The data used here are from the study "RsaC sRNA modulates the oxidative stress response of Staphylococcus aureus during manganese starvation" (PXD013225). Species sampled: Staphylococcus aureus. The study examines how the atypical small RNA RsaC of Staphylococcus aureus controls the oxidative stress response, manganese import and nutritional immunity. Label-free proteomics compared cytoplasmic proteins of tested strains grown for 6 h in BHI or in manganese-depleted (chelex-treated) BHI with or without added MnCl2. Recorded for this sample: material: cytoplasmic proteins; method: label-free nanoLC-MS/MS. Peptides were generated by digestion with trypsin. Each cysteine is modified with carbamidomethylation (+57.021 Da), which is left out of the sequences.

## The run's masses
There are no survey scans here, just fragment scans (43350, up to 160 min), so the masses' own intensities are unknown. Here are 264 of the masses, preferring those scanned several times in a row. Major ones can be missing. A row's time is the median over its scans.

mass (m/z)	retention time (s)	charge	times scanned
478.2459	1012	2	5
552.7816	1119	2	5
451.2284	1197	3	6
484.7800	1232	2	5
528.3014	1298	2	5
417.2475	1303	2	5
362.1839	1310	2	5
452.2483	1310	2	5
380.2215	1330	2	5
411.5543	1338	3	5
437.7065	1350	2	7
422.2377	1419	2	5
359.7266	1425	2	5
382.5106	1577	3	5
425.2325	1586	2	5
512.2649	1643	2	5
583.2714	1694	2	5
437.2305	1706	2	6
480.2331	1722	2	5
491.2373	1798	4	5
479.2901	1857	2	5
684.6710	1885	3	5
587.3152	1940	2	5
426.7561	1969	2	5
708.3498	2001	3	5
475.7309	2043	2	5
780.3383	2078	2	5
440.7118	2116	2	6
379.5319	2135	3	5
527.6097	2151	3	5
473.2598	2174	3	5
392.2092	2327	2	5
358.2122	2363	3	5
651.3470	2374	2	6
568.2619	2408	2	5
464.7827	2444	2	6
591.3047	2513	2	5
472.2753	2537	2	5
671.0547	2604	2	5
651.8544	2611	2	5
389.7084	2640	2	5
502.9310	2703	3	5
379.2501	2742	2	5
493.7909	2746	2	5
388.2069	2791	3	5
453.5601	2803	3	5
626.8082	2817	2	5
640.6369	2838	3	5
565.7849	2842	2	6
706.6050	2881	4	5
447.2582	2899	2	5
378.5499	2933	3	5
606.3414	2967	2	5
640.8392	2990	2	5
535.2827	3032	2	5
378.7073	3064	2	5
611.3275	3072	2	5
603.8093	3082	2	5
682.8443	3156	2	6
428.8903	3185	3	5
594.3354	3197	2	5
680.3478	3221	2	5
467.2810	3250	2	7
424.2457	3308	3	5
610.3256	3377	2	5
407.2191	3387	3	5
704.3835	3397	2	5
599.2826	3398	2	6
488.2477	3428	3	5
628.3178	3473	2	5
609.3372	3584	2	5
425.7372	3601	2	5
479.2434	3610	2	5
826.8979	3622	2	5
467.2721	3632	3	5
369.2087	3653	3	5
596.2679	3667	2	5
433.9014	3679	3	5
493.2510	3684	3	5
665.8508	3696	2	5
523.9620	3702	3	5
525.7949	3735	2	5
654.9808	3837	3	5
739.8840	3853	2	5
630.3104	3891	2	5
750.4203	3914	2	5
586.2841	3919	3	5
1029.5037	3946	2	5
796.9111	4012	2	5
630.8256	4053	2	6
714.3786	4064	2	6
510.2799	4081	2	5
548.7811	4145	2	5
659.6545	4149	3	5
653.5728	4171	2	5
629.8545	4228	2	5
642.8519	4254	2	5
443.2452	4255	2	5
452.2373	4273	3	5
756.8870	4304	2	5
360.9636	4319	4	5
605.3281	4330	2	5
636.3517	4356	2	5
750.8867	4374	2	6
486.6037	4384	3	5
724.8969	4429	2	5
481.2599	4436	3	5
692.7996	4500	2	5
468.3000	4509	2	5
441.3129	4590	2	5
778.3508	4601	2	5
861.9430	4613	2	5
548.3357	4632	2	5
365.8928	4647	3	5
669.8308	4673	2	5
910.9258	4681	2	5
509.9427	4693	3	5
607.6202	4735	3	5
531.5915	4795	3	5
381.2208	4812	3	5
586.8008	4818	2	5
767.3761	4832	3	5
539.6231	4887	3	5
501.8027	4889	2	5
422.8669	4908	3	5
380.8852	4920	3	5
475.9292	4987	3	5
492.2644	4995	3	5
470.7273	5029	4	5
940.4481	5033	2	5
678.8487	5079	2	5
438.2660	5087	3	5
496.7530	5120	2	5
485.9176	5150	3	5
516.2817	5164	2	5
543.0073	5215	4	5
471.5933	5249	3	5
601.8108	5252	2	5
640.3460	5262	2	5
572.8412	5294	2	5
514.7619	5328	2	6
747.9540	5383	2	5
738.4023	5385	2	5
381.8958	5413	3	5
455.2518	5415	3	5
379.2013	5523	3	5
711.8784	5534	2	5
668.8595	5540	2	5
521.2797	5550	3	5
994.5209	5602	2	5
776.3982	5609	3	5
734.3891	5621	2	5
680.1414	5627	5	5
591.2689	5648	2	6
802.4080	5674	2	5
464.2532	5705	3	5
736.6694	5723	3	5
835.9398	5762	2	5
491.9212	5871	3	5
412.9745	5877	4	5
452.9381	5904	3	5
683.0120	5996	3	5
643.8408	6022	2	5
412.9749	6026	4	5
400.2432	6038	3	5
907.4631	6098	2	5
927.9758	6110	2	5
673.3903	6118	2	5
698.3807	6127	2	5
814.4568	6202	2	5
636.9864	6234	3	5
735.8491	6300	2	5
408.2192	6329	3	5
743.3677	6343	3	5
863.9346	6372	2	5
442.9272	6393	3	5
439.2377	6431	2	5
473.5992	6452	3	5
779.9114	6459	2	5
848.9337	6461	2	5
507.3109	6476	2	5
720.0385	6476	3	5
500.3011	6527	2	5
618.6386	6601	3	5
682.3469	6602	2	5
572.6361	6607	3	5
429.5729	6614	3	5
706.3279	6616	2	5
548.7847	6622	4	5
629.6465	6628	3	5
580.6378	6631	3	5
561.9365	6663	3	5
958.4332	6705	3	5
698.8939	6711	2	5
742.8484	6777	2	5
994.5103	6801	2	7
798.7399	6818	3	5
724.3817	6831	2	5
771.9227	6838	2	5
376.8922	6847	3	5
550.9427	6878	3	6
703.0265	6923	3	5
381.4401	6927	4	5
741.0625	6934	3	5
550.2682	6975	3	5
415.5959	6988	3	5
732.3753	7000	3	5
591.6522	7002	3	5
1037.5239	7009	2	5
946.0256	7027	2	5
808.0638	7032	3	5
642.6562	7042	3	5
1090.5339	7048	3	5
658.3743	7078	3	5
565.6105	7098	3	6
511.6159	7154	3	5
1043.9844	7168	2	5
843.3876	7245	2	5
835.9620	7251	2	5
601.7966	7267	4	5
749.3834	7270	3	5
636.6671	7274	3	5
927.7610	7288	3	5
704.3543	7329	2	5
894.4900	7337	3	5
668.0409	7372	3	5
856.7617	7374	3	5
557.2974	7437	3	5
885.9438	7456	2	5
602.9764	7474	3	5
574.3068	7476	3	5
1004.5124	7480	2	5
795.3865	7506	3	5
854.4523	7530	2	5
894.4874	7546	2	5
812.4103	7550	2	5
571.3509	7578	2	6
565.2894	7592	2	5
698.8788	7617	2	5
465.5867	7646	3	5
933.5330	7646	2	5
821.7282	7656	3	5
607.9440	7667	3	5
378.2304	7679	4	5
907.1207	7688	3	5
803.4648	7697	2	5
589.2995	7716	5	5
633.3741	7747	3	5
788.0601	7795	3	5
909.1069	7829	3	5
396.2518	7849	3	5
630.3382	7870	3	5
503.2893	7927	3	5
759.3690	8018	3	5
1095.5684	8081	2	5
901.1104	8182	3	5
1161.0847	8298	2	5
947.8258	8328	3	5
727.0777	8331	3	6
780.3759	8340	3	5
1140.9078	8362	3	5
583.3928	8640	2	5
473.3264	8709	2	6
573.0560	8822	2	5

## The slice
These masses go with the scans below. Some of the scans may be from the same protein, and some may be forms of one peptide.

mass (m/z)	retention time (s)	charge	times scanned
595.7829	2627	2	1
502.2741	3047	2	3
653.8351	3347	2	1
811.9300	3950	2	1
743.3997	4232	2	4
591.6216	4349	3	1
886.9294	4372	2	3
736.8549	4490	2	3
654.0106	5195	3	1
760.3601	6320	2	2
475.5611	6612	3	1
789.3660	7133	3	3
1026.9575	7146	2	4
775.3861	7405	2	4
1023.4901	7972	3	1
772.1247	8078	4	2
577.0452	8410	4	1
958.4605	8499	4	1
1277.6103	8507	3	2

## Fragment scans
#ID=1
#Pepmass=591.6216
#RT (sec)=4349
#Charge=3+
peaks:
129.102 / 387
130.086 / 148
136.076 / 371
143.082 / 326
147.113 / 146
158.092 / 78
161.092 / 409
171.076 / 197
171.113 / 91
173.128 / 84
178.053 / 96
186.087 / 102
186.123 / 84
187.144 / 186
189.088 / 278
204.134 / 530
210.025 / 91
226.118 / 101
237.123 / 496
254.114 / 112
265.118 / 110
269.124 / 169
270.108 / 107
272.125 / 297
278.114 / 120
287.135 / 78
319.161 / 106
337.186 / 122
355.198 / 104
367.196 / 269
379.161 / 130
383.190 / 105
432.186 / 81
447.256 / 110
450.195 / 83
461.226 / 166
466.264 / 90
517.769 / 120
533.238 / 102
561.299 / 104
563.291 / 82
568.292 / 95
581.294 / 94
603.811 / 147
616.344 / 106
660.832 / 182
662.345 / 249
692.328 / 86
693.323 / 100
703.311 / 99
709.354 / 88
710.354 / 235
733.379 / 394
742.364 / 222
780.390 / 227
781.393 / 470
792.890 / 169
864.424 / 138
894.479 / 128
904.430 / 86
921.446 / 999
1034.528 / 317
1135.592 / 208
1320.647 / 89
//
Explained peaks: [(147.11, "y1+ +K"), (204.13, "y2+ +G"), (319.16, "y3+ +D"), (447.26, "y4+ +K"), (561.30, "y5+ +N"), (662.35, "y6+ +T"), (733.38, "y7+ +A"), (367.20, "y7++"), (864.42, "y8+ +M"), (921.45, "y9+ +G"), (461.23, "y9++"), (1034.53, "y10+ +I"), (517.77, "y10++"), (568.29, "y11++ +T"), (603.81, "y12++ +A"), (1320.65, "y13+ +N"), (660.83, "y13++"), (742.36, "y14++ +Y"), (792.89, "y15++ +T"), (189.09, "b2+ +ST"), (129.10, "y1-H2O+"), (130.09, "y1-NH3+"), (186.12, "y2-H2O+"), (171.08, "b2-H2O+"), (272.13, "b3-H2O+"), (161.09, "a2+"), (158.09, "int NA-CO"), (171.11, "int IG"), (186.09, "int NA"), (237.12, "int TY-CO"), (265.12, "int TY"), (269.12, "int NAT-H2O"), (278.11, "int YN"), (287.14, "int NAT"), (379.16, "int TYN"), (450.20, "int TYNA"), (136.08, "Y immonium")]
Candidates:
- STTYNATIGMATNKDGK (almost certain)
Protein: Aminotransferase class I/II-fold pyridoxal phosphate-dependent enzyme (G6Y33_09910, A0A6G4Z6V2)

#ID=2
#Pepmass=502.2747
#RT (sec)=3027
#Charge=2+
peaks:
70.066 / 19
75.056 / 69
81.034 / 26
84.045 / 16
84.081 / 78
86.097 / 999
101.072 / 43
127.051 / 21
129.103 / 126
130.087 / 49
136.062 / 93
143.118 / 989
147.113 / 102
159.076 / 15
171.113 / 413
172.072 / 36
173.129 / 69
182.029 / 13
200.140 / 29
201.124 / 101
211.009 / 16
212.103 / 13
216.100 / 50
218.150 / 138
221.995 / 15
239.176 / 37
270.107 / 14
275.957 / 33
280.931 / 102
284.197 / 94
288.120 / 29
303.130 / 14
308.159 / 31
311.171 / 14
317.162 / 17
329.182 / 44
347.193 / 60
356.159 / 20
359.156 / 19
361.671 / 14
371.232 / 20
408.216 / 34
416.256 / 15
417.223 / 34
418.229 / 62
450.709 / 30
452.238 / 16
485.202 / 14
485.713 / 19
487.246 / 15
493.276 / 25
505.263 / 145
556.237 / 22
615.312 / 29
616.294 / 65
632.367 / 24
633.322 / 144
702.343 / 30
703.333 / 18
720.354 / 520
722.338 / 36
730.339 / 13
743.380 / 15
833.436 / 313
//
Explained peaks: [(147.11, "y1+ +K"), (218.15, "y2+ +A"), (347.19, "y3+ +E"), (418.23, "y4+ +A"), (505.26, "y5+ +S"), (633.32, "y6+ +Q"), (317.16, "y6++"), (720.35, "y7+ +S"), (833.44, "y8+ +L"), (417.22, "y8++"), (171.11, "b2+ +GI"), (284.20, "b3+ +L"), (371.23, "b4+ +S"), (129.10, "y1-H2O+"), (130.09, "y1-NH3+"), (200.14, "y2-H2O+"), (201.12, "y2-NH3+"), (329.18, "y3-H2O+"), (615.31, "y6-H2O+"), (616.29, "y6-NH3+"), (308.16, "y6-H2O++"), (702.34, "y7-H2O+"), (703.33, "y7-NH3+"), (408.22, "y8-H2O++"), (143.12, "a2+"), (493.28, "p-H2O++"), (159.08, "int SA"), (216.10, "int SQ"), (270.11, "int SAE-H2O"), (288.12, "int SAE"), (303.13, "int SQS"), (359.16, "int SAEA"), (84.05, "E-H2O immonium"), (84.08, "K-NH3 immonium"), (86.10, "L/I immonium"), (101.07, "Q immonium")]
Candidates:
- GILSQSAEAK (almost certain)
Protein: Aminotransferase class I/II-fold pyridoxal phosphate-dependent enzyme (G6Y33_09910, A0A6G4Z6V2)

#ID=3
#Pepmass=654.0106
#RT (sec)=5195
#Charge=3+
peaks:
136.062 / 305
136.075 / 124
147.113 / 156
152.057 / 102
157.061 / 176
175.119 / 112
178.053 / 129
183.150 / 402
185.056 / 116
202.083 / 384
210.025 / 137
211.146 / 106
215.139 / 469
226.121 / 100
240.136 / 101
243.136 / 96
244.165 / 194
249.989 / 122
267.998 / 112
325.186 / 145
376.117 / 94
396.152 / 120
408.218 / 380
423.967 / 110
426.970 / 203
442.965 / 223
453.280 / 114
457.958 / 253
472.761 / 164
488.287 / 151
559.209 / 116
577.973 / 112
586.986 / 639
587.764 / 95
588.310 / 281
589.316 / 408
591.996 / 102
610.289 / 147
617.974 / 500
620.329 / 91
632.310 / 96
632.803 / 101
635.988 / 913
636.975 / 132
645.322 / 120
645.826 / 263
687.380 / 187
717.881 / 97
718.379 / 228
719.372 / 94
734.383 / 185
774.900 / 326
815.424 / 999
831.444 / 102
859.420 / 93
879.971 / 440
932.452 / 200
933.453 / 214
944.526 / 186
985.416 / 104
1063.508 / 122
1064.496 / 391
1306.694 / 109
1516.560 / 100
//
Explained peaks: [(147.11, "y1+ +K"), (718.38, "y7+"), (815.42, "y8+ +P"), (408.22, "y8++"), (717.88, "y13++"), (774.90, "y14++ +N"), (831.44, "y15++ +I"), (879.97, "y16++ +P"), (586.99, "y16+++"), (202.08, "b2+ +SN"), (243.14, "y4-H2O++"), (645.32, "y12-NH3++"), (185.06, "b2-NH3+"), (325.19, "int NPI"), (453.28, "int PINK"), (687.38, "int PINKSF")]
Candidates:
- SNPINKSFEKPGASENLK (highly likely)
Protein: ORF136 (NCTC10702_03198, A0A380EK83)

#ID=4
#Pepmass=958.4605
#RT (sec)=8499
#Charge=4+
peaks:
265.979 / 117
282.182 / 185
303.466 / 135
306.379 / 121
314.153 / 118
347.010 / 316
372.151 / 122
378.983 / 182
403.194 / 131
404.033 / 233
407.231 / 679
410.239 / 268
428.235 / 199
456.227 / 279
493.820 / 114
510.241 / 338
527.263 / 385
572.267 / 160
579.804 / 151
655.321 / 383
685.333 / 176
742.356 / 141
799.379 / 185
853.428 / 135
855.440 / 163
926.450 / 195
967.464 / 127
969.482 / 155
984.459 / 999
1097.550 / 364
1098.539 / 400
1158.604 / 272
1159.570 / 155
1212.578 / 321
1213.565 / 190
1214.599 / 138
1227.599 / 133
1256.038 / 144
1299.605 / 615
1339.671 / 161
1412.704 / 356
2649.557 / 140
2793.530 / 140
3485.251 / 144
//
Explained peaks: [(407.23, "y3+ +YPK"), (685.33, "y5+ +MF"), (799.38, "y6+ +N"), (984.46, "y8+ +GQ"), (1097.55, "y9+ +L"), (1212.58, "y10+ +D"), (1299.61, "y11+ +S"), (1412.70, "y12+ +L"), (456.23, "b4+"), (527.26, "b5+ +A"), (655.32, "b6+ +Q"), (742.36, "b7+ +S"), (855.44, "b8+ +L"), (969.48, "b9+ +N"), (1098.54, "b10+ +E"), (1339.67, "b12+ +QL"), (510.24, "b5-NH3+"), (428.24, "a4+"), (282.18, "int PLA"), (372.15, "int NEQ"), (410.24, "int PLAQ")]
Candidates:
- MNPLAQSLNEQLQQSNATAFTMLSDLGQNMFYPK (highly likely)
Protein: Aminotransferase class I/II-fold pyridoxal phosphate-dependent enzyme (G6Y33_09910, A0A6G4Z6V2)

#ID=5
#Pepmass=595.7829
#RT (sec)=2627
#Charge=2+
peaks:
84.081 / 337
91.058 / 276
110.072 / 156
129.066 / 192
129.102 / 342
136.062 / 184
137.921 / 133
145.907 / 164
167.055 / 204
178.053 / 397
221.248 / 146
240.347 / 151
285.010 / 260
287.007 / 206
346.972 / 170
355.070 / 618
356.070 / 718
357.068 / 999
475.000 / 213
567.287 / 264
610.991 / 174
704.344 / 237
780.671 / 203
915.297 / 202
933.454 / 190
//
Explained peaks: [(567.29, "y5+"), (704.34, "y6+ +H"), (933.45, "y9+ +ASA"), (129.07, "b2+ +GA"), (110.07, "H immonium")]
Candidates:
- GAEASAHAYASR (highly likely)
Protein: 3-hydroxy-3-methylglutaryl coenzyme A reductase (mvaA, A0A0D6GTK5)

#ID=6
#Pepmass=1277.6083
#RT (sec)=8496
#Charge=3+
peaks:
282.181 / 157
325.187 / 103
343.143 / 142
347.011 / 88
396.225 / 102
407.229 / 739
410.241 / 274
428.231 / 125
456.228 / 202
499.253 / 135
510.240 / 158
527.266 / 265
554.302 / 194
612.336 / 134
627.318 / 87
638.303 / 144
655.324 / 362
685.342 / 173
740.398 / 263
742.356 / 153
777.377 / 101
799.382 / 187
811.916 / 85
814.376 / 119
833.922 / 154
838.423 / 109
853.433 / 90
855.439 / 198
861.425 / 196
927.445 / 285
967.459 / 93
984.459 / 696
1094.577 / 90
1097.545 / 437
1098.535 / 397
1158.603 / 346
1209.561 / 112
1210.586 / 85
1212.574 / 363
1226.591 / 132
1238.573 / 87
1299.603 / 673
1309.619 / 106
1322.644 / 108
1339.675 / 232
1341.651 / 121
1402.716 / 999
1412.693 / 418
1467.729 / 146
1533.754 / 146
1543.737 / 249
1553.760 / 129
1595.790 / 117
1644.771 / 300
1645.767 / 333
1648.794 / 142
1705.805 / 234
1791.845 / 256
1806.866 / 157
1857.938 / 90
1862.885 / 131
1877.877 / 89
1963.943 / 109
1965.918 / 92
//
The same neutral mass as scan 4, at another charge and at about the same time. Shared peaks include that scan's y3+, y5+, y6+, y8+, y9+, y10+, y11+ and y12+.
Explained peaks: [(407.23, "y3+ +YPK"), (554.30, "y4+ +F"), (685.34, "y5+ +M"), (799.38, "y6+ +N"), (927.45, "y7+ +Q"), (984.46, "y8+ +G"), (1097.55, "y9+ +L"), (1212.57, "y10+ +D"), (1299.60, "y11+ +S"), (1412.69, "y12+ +L"), (1543.74, "y13+ +M"), (1644.77, "y14+ +T"), (1791.85, "y15+ +F"), (1862.89, "y16+ +A"), (1963.94, "y17+ +T"), (343.14, "b3+ +MNP"), (456.23, "b4+ +L"), (527.27, "b5+ +A"), (655.32, "b6+ +Q"), (742.36, "b7+ +S"), (855.44, "b8+ +L"), (1098.54, "b10+ +NE"), (1226.59, "b11+ +Q"), (1339.68, "b12+ +L"), (1467.73, "b13+ +Q"), (1595.79, "b14+ +Q"), (814.38, "y14-NH3++"), (510.24, "b5-NH3+"), (638.30, "b6-NH3+"), (838.42, "b8-NH3+"), (1209.56, "b11-NH3+"), (1322.64, "b12-NH3+"), (428.23, "a4+"), (282.18, "int PLA"), (325.19, "int NPL"), (396.23, "int NPLA"), (410.24, "int PLAQ"), (499.25, "int EQLQ"), (1645.77, "y14+ iso1")]
Candidates:
- MNPLAQSLNEQLQQSNATAFTMLSDLGQNMFYPK (almost certain)
Protein: Aminotransferase class I/II-fold pyridoxal phosphate-dependent enzyme (G6Y33_09910, A0A6G4Z6V2)

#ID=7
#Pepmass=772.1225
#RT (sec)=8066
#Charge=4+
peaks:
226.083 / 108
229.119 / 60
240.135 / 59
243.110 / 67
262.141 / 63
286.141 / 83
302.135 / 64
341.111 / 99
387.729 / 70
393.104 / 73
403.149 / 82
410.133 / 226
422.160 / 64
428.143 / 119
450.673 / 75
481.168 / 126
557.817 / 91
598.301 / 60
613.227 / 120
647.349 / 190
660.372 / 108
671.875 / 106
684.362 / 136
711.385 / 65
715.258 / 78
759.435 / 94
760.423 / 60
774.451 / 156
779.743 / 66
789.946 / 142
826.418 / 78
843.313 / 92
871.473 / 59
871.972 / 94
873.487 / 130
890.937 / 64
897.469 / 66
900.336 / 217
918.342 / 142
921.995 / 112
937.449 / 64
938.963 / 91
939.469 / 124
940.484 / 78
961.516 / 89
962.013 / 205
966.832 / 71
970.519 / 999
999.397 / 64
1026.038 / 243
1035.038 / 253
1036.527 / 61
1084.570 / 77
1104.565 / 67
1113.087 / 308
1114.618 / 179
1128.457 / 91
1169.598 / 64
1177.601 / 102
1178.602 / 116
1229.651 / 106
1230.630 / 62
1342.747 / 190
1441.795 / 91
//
Explained peaks: [(262.14, "y2+ +DK"), (660.37, "y5+ +LRE"), (759.44, "y6+ +V"), (873.49, "y7+ +N"), (1114.62, "y9+ +LQ"), (557.82, "y9++"), (1229.65, "y10+ +D"), (1342.75, "y11+ +L"), (671.88, "y11++"), (1441.80, "y12+ +V"), (789.95, "y13++ +H"), (871.47, "y14++ +Y"), (922.00, "y15++ +T"), (970.52, "y16++ +P"), (647.35, "y16+++"), (1035.04, "y17++ +E"), (1084.57, "y18++ +V"), (1113.09, "y19++ +G"), (1177.60, "y20++ +E"), (243.11, "b2+ +QN"), (918.34, "b9+"), (961.52, "y16-H2O++"), (962.01, "y16-NH3++"), (1026.04, "y17-H2O++"), (1104.57, "y19-NH3++"), (226.08, "b2-NH3+"), (341.11, "b3-NH3+"), (428.14, "b4-NH3+"), (613.23, "b6-H2O+"), (715.26, "b7-NH3+"), (843.31, "b8-H2O+"), (900.34, "b9-H2O+"), (999.40, "b10-H2O+"), (1128.46, "b11-H2O+"), (229.12, "int VE"), (286.14, "int EGV"), (403.15, "int DTEG"), (598.30, "int PTYHV"), (711.39, "int PTYHVL"), (871.97, "y14++ iso1")]
Candidates:
- QNDSADTEGVEPTYHVLDLQNVLREDK (almost certain)
Protein: Aspartyl/glutamyl-tRNA(Asn/Gln) amidotransferase subunit C (gatC, P68809)

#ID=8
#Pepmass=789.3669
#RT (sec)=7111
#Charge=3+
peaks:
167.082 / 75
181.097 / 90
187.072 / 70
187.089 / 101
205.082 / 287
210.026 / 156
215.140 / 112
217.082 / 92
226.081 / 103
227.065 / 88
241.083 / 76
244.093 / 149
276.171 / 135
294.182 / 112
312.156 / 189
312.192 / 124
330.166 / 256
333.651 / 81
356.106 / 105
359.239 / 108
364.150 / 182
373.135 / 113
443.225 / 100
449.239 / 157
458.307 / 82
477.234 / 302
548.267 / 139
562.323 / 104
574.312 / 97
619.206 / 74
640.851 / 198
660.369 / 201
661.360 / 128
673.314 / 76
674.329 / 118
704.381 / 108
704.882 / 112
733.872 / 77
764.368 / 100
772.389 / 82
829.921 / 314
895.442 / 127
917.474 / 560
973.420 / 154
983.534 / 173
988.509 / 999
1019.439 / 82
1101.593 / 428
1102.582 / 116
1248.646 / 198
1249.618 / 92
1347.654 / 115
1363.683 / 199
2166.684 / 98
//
Explained peaks: [(205.08, "y2+ +DA"), (1019.44, "y9+"), (443.23, "b4+"), (673.31, "b6+ +TE"), (973.42, "b9+ +DGQ"), (1347.65, "b12+ +FKV"), (674.33, "b12++"), (829.92, "b15++ +PTI"), (895.44, "b16++ +M"), (187.07, "y2-H2O+"), (764.37, "b14-H2O++")]
Candidates:
- NAKETEDGQFKVPTIMNEEDA (highly likely)
Protein: Aspartyl/glutamyl-tRNA(Asn/Gln) amidotransferase subunit C (gatC, P68809)

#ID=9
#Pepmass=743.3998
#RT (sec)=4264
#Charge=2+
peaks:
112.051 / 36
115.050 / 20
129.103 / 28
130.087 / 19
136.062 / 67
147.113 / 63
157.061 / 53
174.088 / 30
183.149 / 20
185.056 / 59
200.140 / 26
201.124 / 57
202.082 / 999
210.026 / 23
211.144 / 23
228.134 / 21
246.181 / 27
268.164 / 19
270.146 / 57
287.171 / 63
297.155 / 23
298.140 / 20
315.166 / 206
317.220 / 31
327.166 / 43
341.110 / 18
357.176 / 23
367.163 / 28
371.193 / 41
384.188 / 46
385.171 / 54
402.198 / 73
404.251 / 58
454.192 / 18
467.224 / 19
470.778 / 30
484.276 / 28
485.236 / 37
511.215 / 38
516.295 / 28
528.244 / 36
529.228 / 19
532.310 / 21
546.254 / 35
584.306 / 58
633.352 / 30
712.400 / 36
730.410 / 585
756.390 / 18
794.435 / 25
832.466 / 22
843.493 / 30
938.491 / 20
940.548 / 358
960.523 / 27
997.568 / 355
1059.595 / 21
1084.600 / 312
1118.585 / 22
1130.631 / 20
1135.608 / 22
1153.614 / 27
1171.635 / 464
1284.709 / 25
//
Explained peaks: [(147.11, "y1+ +K"), (246.18, "y2+ +V"), (317.22, "y3+ +A"), (404.25, "y4+ +S"), (532.31, "y5+ +Q"), (633.35, "y6+ +T"), (730.41, "y7+ +P"), (843.49, "y8+ +L"), (940.55, "y9+ +P"), (470.78, "y9++"), (997.57, "y10+ +G"), (1084.60, "y11+ +S"), (1171.64, "y12+ +S"), (1284.71, "y13+ +I"), (202.08, "b2+ +SN"), (315.17, "b3+ +I"), (402.20, "b4+ +S"), (546.25, "b6+ +SG"), (756.39, "b8+ +PL"), (129.10, "y1-H2O+"), (130.09, "y1-NH3+"), (712.40, "y7-H2O+"), (1153.61, "y12-H2O+"), (185.06, "b2-NH3+"), (297.16, "b3-H2O+"), (298.14, "b3-NH3+"), (384.19, "b4-H2O+"), (385.17, "b4-NH3+"), (528.24, "b6-H2O+"), (529.23, "b6-NH3+"), (174.09, "a2+"), (287.17, "a3+"), (183.15, "int PL-CO"), (200.14, "int NI-CO"), (201.12, "int IS"), (211.14, "int PL"), (228.13, "int NI"), (268.16, "int GPL"), (327.17, "int PTQ"), (485.24, "int PTQSA"), (584.31, "int PTQSAV")]
Candidates:
- SNISSGPLPTQSAVK (almost certain)
Protein: Aminotransferase class I/II-fold pyridoxal phosphate-dependent enzyme (G6Y33_09910, A0A6G4Z6V2)
Likely also present: TNQQDVATNQAVQTSKPMIR, 3+, precursor 744.05. Ions: y4+ 516.30, y7+ 832.47, y9+ 1059.60, y10+ 1130.63

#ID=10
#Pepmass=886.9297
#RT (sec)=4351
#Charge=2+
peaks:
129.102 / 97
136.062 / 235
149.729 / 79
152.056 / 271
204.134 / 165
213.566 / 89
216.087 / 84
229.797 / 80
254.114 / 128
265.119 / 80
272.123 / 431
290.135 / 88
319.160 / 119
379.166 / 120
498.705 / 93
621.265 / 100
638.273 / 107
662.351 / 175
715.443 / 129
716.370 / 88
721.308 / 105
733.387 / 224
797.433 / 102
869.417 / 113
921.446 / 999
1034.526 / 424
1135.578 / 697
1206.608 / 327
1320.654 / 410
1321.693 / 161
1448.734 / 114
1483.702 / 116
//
The same neutral mass as scan 1, in a different charge state and at about the same time. Recurring here: scan 1's y2+, y3+, y6+, y7+, y9+, y10+ and y13+.
Explained peaks: [(204.13, "y2+ +GK"), (319.16, "y3+ +D"), (662.35, "y6+ +TNK"), (733.39, "y7+ +A"), (921.45, "y9+ +GM"), (1034.53, "y10+ +I"), (1135.58, "y11+ +T"), (1206.61, "y12+ +A"), (1320.65, "y13+ +N"), (1483.70, "y14+ +Y"), (290.14, "b3+ +STT"), (638.27, "b6+ +YNA"), (129.10, "y1-H2O+"), (716.37, "y7-NH3+"), (272.12, "b3-H2O+"), (721.31, "b7-H2O+"), (265.12, "int TY")]
Candidates:
- STTYNATIGMATNKDGK (almost certain)
Protein: Aminotransferase class I/II-fold pyridoxal phosphate-dependent enzyme (G6Y33_09910, A0A6G4Z6V2)

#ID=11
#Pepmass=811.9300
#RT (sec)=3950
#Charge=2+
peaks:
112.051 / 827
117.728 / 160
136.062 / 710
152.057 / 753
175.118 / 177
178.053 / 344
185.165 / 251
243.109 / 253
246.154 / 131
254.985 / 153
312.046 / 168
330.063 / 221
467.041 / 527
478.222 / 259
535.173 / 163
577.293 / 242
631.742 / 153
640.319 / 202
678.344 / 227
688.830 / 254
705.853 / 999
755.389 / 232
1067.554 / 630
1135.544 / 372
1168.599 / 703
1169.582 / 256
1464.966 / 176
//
Explained peaks: [(175.12, "y1+ +R"), (478.22, "y4+ +SSE"), (577.29, "y5+ +V"), (678.34, "y6+ +T"), (1067.55, "y10+"), (1168.60, "y11+ +T"), (705.85, "y13++ +NQ"), (755.39, "y14++ +V"), (640.32, "y12-NH3++"), (185.17, "a2+"), (243.11, "int NQ")]
Candidates:
- LVNQTGGFKTVSSER (almost certain)
Protein: 3-hydroxy-3-methylglutaryl coenzyme A reductase (mvaA, A0A0D6GTK5)

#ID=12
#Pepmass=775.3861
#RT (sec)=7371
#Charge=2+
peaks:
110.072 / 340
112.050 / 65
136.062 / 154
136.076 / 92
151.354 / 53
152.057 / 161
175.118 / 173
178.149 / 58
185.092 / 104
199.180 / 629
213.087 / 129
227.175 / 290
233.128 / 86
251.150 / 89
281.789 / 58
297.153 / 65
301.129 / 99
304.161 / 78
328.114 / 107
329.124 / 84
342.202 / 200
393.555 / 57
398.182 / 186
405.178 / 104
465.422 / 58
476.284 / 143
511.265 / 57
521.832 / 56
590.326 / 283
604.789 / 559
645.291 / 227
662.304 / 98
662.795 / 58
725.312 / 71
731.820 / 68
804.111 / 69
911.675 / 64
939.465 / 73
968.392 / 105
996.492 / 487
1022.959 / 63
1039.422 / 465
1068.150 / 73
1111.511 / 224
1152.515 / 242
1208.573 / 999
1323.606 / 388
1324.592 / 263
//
Explained peaks: -
Candidates: unassigned

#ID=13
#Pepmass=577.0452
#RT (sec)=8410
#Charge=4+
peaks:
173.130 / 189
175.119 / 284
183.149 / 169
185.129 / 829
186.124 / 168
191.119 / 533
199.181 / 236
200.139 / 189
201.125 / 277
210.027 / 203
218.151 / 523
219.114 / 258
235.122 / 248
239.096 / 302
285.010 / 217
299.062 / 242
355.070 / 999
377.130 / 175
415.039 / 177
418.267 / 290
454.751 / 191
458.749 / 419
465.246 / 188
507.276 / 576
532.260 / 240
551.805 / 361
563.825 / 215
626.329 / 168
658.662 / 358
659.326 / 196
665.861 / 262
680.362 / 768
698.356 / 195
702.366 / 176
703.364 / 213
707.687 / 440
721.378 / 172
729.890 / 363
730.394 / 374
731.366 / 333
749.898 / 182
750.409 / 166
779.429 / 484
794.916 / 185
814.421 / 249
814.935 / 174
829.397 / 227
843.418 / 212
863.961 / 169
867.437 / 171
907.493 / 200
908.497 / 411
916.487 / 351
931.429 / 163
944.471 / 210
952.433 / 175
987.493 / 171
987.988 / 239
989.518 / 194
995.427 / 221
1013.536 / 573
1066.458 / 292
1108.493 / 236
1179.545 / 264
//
Explained peaks: [(218.15, "y2+ +AK"), (418.27, "y4+ +SI"), (680.36, "y6+ +FD"), (779.43, "y7+ +V"), (916.49, "y8+ +H"), (458.75, "y8++"), (1013.54, "y9+ +P"), (507.28, "y9++"), (563.83, "y10++ +I"), (749.90, "y13++ +KED"), (814.42, "y14++ +E"), (863.96, "y15++ +V"), (987.49, "y17++ +SC"), (658.66, "y17+++"), (707.69, "y18+++ +F"), (731.37, "y19+++ +A"), (185.13, "b2+ +IA"), (1179.55, "b10+"), (200.14, "y2-H2O+"), (201.13, "y2-NH3+"), (191.12, "int AF-CO"), (219.11, "int AF"), (235.12, "int PH"), (987.99, "y17++ iso1")]
Candidates:
- IAFSCVEKEDIPHVFDSIAK (almost certain)
Protein: Aminotransferase class I/II-fold pyridoxal phosphate-dependent enzyme (G6Y33_09910, A0A6G4Z6V2)

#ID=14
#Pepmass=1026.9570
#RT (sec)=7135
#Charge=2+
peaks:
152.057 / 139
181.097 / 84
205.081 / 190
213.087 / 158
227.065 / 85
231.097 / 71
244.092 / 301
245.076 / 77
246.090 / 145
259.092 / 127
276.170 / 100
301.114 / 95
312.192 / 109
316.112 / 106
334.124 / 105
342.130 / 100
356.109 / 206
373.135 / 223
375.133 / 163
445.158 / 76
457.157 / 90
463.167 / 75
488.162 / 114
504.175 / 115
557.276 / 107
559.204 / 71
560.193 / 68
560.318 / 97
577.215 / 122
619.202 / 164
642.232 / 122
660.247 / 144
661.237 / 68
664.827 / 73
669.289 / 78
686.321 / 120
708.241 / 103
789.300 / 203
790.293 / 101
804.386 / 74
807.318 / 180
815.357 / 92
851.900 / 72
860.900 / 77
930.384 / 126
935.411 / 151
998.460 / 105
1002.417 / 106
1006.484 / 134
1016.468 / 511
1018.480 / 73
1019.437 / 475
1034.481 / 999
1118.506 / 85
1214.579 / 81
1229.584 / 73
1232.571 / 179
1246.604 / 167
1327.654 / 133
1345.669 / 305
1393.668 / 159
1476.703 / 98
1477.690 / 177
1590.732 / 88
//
Against scan 8, the neutral mass is about 313.18 Da lighter. Recurring here: scan 8's y2+ and y9+. Moved by the same mass: scan 8's b9+ to 660.25 (b6+ here), b12+ to 1034.48 (b9+ here).
Explained peaks: [(205.08, "y2+ +DA"), (334.12, "y3+ +E"), (463.17, "y4+ +E"), (577.22, "y5+ +N"), (708.24, "y6+ +M"), (1019.44, "y9+ +PTI"), (1118.51, "y10+ +V"), (1246.60, "y11+ +K"), (1393.67, "y12+ +F"), (231.10, "b2+ +ET"), (660.25, "b6+"), (807.32, "b7+ +F"), (935.41, "b8+ +K"), (1034.48, "b9+ +V"), (1232.57, "b11+ +PT"), (1345.67, "b12+ +I"), (1476.70, "b13+ +M"), (1590.73, "b14+ +N"), (316.11, "y3-H2O+"), (445.16, "y4-H2O+"), (559.20, "y5-H2O+"), (1002.42, "y9-NH3+"), (1229.58, "y11-NH3+"), (213.09, "b2-H2O+"), (342.13, "b3-H2O+"), (457.16, "b4-H2O+"), (642.23, "b6-H2O+"), (789.30, "b7-H2O+"), (790.29, "b7-NH3+"), (1016.47, "b9-H2O+"), (1214.58, "b11-H2O+"), (1327.65, "b12-H2O+"), (664.83, "b12-NH3++"), (1006.48, "a9+"), (227.07, "int ED-H2O"), (244.09, "int NE"), (245.08, "int ED"), (246.09, "int MN"), (259.09, "int EE"), (276.17, "int FK"), (301.11, "int DGQ"), (312.19, "int PTI"), (373.14, "int NEE"), (375.13, "int MNE"), (488.16, "int NEED"), (504.18, "int MNEE"), (557.28, "int PTIMN"), (686.32, "int PTIMNE")]
Candidates:
- ETEDGQFKVPTIMNEEDA (almost certain)
Protein: Aspartyl/glutamyl-tRNA(Asn/Gln) amidotransferase subunit C (gatC, P68809)

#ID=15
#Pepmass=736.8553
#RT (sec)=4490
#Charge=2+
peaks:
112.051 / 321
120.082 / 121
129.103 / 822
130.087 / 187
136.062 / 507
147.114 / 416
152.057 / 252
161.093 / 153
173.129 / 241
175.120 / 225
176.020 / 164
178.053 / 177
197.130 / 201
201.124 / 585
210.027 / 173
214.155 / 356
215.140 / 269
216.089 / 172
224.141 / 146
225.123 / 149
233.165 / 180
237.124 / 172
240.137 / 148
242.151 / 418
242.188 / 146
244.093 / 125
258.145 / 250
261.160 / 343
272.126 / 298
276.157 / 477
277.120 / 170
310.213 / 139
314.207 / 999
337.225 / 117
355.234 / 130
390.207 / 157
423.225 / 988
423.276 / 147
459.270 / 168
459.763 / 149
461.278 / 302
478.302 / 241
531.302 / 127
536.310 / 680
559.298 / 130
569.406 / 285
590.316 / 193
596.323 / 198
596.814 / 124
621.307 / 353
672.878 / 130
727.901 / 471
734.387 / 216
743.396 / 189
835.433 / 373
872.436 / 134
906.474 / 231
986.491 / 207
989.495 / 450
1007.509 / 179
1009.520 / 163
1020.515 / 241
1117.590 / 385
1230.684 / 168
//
Relative to scan 1, the neutral mass is about 300.15 Da lighter. Recurring here: that scan's y1+. Shifted by that mass: that scan's y9+ to 621.31 (y6+ here), y10+ to 734.39 (y7+ here), y13+ to 1020.52 (y10+ here).
Explained peaks: [(147.11, "y1+ +K"), (261.16, "y2+ +N"), (621.31, "y6+"), (734.39, "y7+ +I"), (835.43, "y8+ +T"), (906.47, "y9+ +A"), (1020.52, "y10+ +N"), (129.10, "y1-H2O+"), (130.09, "y1-NH3+"), (272.13, "b3-H2O+"), (161.09, "a2+")]
Candidates:
- STTYNATIGMATNK (almost certain)
Protein: Aminotransferase class I/II-fold pyridoxal phosphate-dependent enzyme (G6Y33_09910, A0A6G4Z6V2)

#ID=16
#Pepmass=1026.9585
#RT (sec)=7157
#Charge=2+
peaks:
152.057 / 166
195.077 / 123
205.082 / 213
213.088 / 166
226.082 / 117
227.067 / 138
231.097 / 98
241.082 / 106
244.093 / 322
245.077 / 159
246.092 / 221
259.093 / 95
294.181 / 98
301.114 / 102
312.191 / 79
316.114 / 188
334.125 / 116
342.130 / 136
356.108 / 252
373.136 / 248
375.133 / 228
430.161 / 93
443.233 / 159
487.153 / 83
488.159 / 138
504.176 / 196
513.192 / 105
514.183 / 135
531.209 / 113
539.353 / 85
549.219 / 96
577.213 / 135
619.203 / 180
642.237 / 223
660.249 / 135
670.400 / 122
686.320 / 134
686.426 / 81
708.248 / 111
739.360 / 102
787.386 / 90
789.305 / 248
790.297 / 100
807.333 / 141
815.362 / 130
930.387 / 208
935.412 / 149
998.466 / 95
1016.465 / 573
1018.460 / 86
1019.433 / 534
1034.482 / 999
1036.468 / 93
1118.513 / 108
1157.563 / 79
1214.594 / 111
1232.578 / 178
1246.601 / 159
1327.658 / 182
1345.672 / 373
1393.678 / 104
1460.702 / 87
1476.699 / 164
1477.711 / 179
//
The same precursor as scan 14 and at about the same time. Recurring here: that scan's y2+, y3+, y5+, y6+, y9+, y10+, y11+ and y12+.
Explained peaks: [(205.08, "y2+ +DA"), (334.13, "y3+ +E"), (577.21, "y5+ +NE"), (708.25, "y6+ +M"), (1019.43, "y9+ +PTI"), (1118.51, "y10+ +V"), (1246.60, "y11+ +K"), (1393.68, "y12+ +F"), (231.10, "b2+ +ET"), (660.25, "b6+"), (935.41, "b8+ +FK"), (1034.48, "b9+ +V"), (1232.58, "b11+ +PT"), (1345.67, "b12+ +I"), (1476.70, "b13+ +M"), (316.11, "y3-H2O+"), (213.09, "b2-H2O+"), (342.13, "b3-H2O+"), (514.18, "b5-H2O+"), (642.24, "b6-H2O+"), (789.31, "b7-H2O+"), (790.30, "b7-NH3+"), (1016.47, "b9-H2O+"), (1327.66, "b12-H2O+"), (1018.46, "p-NH3++"), (226.08, "int NE-H2O"), (227.07, "int ED-H2O"), (241.08, "int EE-H2O"), (244.09, "int NE"), (245.08, "int ED"), (246.09, "int MN"), (259.09, "int EE"), (294.18, "int PTI-H2O"), (301.11, "int DGQ"), (312.19, "int PTI"), (373.14, "int NEE"), (375.13, "int MNE"), (443.23, "int PTIM"), (504.18, "int MNEE"), (686.32, "int PTIMNE"), (1477.71, "b13+ iso1")]
Candidates:
- ETEDGQFKVPTIMNEEDA (almost certain)
Protein: Aspartyl/glutamyl-tRNA(Asn/Gln) amidotransferase subunit C (gatC, P68809)

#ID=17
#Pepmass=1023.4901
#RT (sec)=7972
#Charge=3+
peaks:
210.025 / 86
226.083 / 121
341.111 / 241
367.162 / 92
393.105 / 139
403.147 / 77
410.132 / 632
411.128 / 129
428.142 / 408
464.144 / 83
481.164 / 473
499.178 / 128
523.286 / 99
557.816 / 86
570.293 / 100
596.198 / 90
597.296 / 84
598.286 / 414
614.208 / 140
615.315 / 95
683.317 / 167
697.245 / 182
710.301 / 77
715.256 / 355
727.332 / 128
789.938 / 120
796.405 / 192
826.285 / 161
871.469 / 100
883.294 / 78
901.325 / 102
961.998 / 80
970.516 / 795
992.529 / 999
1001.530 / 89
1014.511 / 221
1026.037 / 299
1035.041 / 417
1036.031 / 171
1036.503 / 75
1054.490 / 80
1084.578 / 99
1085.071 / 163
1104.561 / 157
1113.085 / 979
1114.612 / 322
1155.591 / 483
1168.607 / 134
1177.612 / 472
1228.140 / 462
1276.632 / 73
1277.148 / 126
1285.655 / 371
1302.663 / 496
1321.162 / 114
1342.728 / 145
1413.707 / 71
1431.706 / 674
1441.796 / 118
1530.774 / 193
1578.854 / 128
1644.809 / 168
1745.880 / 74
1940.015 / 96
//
Compared with scan 7, the neutral mass is about 17.01 Da lighter. Shared peaks include that scan's y12+, y13++, y14++, y16++, y17++, y18++, y19++ and y20++. Shifted by that mass: scan 7's b9+ to 901.33.
Explained peaks: [(1001.53, "y8+"), (1114.61, "y9+ +L"), (557.82, "y9++"), (1342.73, "y11+ +LD"), (1441.80, "y12+ +V"), (1578.85, "y13+ +H"), (789.94, "y13++"), (871.47, "y14++ +Y"), (1940.02, "y16+ +PT"), (970.52, "y16++"), (1035.04, "y17++ +E"), (1084.58, "y18++ +V"), (1113.09, "y19++ +G"), (1177.61, "y20++ +E"), (1228.14, "y21++ +T"), (1285.66, "y22++ +D"), (1321.16, "y23++ +A"), (226.08, "b2+ +[Gln->pyro-Glu]-QN"), (341.11, "b3+ +D"), (428.14, "b4+ +S"), (499.18, "b5+ +A"), (614.21, "b6+ +D"), (715.26, "b7+ +T"), (901.33, "b9+ +EG"), (962.00, "y16-NH3++"), (1026.04, "y17-H2O++"), (1104.56, "y19-NH3++"), (1168.61, "y20-H2O++"), (1276.63, "y22-H2O++"), (1277.15, "y22-NH3++"), (410.13, "b4-H2O+"), (481.16, "b5-H2O+"), (596.20, "b6-H2O+"), (697.25, "b7-H2O+"), (826.29, "b8-H2O+"), (883.29, "b9-H2O+"), (403.15, "int DTEG"), (1085.07, "y18++ iso1")]
Candidates:
- [Gln->pyro-Glu]-QNDSADTEGVEPTYHVLDLQNVLREDK (almost certain)
Protein: Aspartyl/glutamyl-tRNA(Asn/Gln) amidotransferase subunit C (gatC, P68809)
Likely also present: QATTNVEFYPVLCGTAFK, 2+, precursor 1023.50. Ions: y5+ 523.29, b6+ 615.32, y6+ 683.32, y7+ 796.41, y9+ 992.53, b9+ 1054.49, y10+ 1155.59, y11+ 1302.66, y12+ 1431.71, y13+ 1530.77, y14+ 1644.81

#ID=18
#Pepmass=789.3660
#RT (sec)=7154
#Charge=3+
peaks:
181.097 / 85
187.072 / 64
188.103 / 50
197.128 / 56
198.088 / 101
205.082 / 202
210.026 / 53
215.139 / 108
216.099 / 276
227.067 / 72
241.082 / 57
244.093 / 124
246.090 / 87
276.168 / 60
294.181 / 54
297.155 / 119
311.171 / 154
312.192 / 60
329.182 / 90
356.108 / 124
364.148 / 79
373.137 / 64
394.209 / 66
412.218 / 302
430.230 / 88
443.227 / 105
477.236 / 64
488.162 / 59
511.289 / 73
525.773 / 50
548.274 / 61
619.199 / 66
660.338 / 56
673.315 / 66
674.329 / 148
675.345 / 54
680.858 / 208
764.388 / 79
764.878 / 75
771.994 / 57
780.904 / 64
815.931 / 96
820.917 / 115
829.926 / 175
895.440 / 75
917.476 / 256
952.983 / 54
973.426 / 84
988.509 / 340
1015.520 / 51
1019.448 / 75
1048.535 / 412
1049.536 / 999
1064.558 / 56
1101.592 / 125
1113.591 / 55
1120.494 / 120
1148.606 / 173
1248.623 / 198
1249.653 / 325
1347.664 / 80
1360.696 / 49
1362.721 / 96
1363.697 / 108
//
Same precursor as scan 8. The peaks in common include scan 8's b6+, b9+, b12+, b12++, b15++, b16++, y2+ and y9+.
Explained peaks: [(205.08, "y2+ +DA"), (1019.45, "y9+"), (443.23, "b4+"), (673.32, "b6+ +TE"), (973.43, "b9+ +DGQ"), (1120.49, "b10+ +F"), (1347.66, "b12+ +KV"), (674.33, "b12++"), (829.93, "b15++ +PTI"), (895.44, "b16++ +M"), (187.07, "y2-H2O+"), (297.16, "b3-NH3+"), (764.39, "b14-H2O++"), (764.88, "b14-NH3++"), (820.92, "b15-H2O++")]
Candidates:
- NAKETEDGQFKVPTIMNEEDA (highly likely)
Protein: Aspartyl/glutamyl-tRNA(Asn/Gln) amidotransferase subunit C (gatC, P68809)

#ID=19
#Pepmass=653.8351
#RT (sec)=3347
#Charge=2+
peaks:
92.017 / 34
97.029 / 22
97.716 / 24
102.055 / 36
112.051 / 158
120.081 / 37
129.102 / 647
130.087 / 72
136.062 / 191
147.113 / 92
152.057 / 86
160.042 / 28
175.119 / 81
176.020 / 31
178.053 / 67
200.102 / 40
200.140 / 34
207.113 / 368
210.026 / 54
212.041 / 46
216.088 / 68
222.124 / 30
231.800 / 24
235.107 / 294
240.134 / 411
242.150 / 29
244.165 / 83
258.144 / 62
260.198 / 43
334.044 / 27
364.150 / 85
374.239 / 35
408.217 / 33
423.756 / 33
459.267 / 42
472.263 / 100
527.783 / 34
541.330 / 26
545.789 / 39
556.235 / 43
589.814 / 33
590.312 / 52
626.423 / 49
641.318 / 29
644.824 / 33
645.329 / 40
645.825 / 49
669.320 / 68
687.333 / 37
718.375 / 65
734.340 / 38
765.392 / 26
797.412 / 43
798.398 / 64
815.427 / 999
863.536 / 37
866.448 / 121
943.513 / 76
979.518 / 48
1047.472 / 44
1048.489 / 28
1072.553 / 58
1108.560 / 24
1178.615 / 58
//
Against scan 3, this peptide measures about 653.35 Da lighter. Shared peaks include scan 3's y1+, y7+, y8+ and y8++.
Explained peaks: [(147.11, "y1+ +K"), (260.20, "y2+ +L"), (374.24, "y3+ +N"), (590.31, "y5+ +SE"), (718.38, "y7+ +GA"), (815.43, "y8+ +P"), (408.22, "y8++"), (943.51, "y9+ +K"), (472.26, "y9++"), (1072.55, "y10+ +E"), (235.11, "b2+ +SF"), (364.15, "b3+ +E"), (1047.47, "b10+"), (129.10, "y1-H2O+"), (130.09, "y1-NH3+"), (797.41, "y8-H2O+"), (798.40, "y8-NH3+"), (527.78, "y10-H2O++"), (207.11, "a2+"), (644.82, "p-H2O++"), (645.33, "p-NH3++"), (240.13, "int EK-H2O"), (258.14, "int EK"), (556.24, "int PGASEN"), (102.06, "E immonium"), (120.08, "F immonium"), (645.83, "p-NH3++ iso1")]
Candidates:
- SFEKPGASENLK (almost certain)
Protein: ORF136 (NCTC10702_03198, A0A380EK83)

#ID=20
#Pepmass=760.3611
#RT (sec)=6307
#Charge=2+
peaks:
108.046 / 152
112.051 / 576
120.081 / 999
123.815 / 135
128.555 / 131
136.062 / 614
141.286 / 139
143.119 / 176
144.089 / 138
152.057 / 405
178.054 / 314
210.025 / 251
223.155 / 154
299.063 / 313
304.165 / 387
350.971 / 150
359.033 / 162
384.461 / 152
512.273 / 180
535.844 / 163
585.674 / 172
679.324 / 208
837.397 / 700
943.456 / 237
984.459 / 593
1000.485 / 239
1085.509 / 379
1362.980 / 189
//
Explained peaks: [(679.32, "y6+"), (837.40, "y8+ +GT"), (984.46, "y9+ +F"), (1085.51, "y10+ +T"), (304.17, "b3+ +VGF"), (120.08, "F immonium")]
Candidates:
- VGFMTFGTSDQTTK (highly likely)
Protein: Aminotransferase class I/II-fold pyridoxal phosphate-dependent enzyme (G6Y33_09910, A0A6G4Z6V2)

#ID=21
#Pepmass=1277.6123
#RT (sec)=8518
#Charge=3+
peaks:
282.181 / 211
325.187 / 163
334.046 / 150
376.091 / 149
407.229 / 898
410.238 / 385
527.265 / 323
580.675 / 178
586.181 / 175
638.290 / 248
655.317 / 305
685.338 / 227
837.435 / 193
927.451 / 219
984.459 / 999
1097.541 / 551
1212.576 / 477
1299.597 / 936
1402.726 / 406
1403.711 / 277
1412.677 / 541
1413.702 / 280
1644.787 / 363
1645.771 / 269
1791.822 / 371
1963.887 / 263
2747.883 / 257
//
The same neutral mass as scan 4, at another charge and at about the same time. The peaks in common include scan 4's b6+, y3+, y5+, y8+, y9+, y10+, y11+ and y12+.
Explained peaks: [(407.23, "y3+ +YPK"), (685.34, "y5+ +MF"), (927.45, "y7+ +QN"), (984.46, "y8+ +G"), (1097.54, "y9+ +L"), (1212.58, "y10+ +D"), (1299.60, "y11+ +S"), (1412.68, "y12+ +L"), (1644.79, "y14+ +TM"), (1791.82, "y15+ +F"), (527.27, "b5+"), (655.32, "b6+ +Q"), (638.29, "b6-NH3+"), (837.44, "b8-H2O+"), (282.18, "int PLA"), (325.19, "int NPL"), (410.24, "int PLAQ")]
Candidates:
- MNPLAQSLNEQLQQSNATAFTMLSDLGQNMFYPK (highly likely)
Protein: Aminotransferase class I/II-fold pyridoxal phosphate-dependent enzyme (G6Y33_09910, A0A6G4Z6V2)

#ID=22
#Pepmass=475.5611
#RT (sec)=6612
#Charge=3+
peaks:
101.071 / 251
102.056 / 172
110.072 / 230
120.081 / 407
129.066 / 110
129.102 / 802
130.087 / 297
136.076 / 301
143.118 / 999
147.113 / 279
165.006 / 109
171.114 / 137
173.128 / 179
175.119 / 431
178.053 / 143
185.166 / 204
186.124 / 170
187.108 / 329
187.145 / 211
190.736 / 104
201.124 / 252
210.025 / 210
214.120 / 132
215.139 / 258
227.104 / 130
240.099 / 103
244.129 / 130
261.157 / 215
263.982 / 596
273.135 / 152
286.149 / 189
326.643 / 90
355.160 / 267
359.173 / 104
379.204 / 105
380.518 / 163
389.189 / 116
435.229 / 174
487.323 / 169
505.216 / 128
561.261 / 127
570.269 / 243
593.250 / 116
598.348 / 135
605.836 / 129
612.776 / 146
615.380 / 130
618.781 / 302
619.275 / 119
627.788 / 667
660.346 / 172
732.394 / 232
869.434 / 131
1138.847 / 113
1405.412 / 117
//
Explained peaks: -
Candidates: not identified

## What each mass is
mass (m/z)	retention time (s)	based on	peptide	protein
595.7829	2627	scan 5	GAEASAHAYASR	mvaA
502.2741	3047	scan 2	GILSQSAEAK	Aminotransferase class I/II-fold pyridoxal phosphate-dependent enzyme (A0A6G4Z6V2)
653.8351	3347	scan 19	SFEKPGASENLK	ORF136 (A0A380EK83)
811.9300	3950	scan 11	LVNQTGGFKTVSSER	mvaA
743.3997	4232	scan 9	SNISSGPLPTQSAVK	Aminotransferase class I/II-fold pyridoxal phosphate-dependent enzyme (A0A6G4Z6V2)
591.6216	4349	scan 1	STTYNATIGMATNKDGK	Aminotransferase class I/II-fold pyridoxal phosphate-dependent enzyme (A0A6G4Z6V2)
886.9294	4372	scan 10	STTYNATIGMATNKDGK	Aminotransferase class I/II-fold pyridoxal phosphate-dependent enzyme (A0A6G4Z6V2)
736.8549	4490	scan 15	STTYNATIGMATNK	Aminotransferase class I/II-fold pyridoxal phosphate-dependent enzyme (A0A6G4Z6V2)
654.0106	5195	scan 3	SNPINKSFEKPGASENLK	ORF136 (A0A380EK83)
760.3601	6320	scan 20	VGFMTFGTSDQTTK	Aminotransferase class I/II-fold pyridoxal phosphate-dependent enzyme (A0A6G4Z6V2)
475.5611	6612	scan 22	unknown	-
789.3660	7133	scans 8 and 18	NAKETEDGQFKVPTIMNEEDA	gatC
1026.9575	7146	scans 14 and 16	ETEDGQFKVPTIMNEEDA	gatC
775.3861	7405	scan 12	unknown	-
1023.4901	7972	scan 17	[Gln->pyro-Glu]-QNDSADTEGVEPTYHVLDLQNVLREDK	gatC
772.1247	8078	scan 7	QNDSADTEGVEPTYHVLDLQNVLREDK	gatC
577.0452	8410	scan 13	IAFSCVEKEDIPHVFDSIAK	Aminotransferase class I/II-fold pyridoxal phosphate-dependent enzyme (A0A6G4Z6V2)
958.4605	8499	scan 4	MNPLAQSLNEQLQQSNATAFTMLSDLGQNMFYPK	Aminotransferase class I/II-fold pyridoxal phosphate-dependent enzyme (A0A6G4Z6V2)
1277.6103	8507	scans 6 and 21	MNPLAQSLNEQLQQSNATAFTMLSDLGQNMFYPK	Aminotransferase class I/II-fold pyridoxal phosphate-dependent enzyme (A0A6G4Z6V2)

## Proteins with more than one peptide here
- Scans 1, 2, 4, 6, 9, 10, 13, 15, 20 and 21: 7 peptides of Aminotransferase class I/II-fold pyridoxal phosphate-dependent enzyme (G6Y33_09910, A0A6G4Z6V2). These scans cover residues 1-61, 278-291, 304-318 and 403-422 of its 428 residues.
- Scans 3 and 19: 2 peptides of ORF136 (NCTC10702_03198, A0A380EK83). These scans cover residues 13-30 of its 51 residues.
- Scans 5 and 11: 2 peptides of 3-hydroxy-3-methylglutaryl coenzyme A reductase (mvaA, A0A0D6GTK5). These scans cover residues 94-108 and 282-293 of its 425 residues.
- Scans 7, 8, 14, 16, 17 and 18: 3 peptides of Aspartyl/glutamyl-tRNA(Asn/Gln) amidotransferase subunit C (gatC, P68809). These scans cover residues 41-67 and 80-100 of its 100 residues.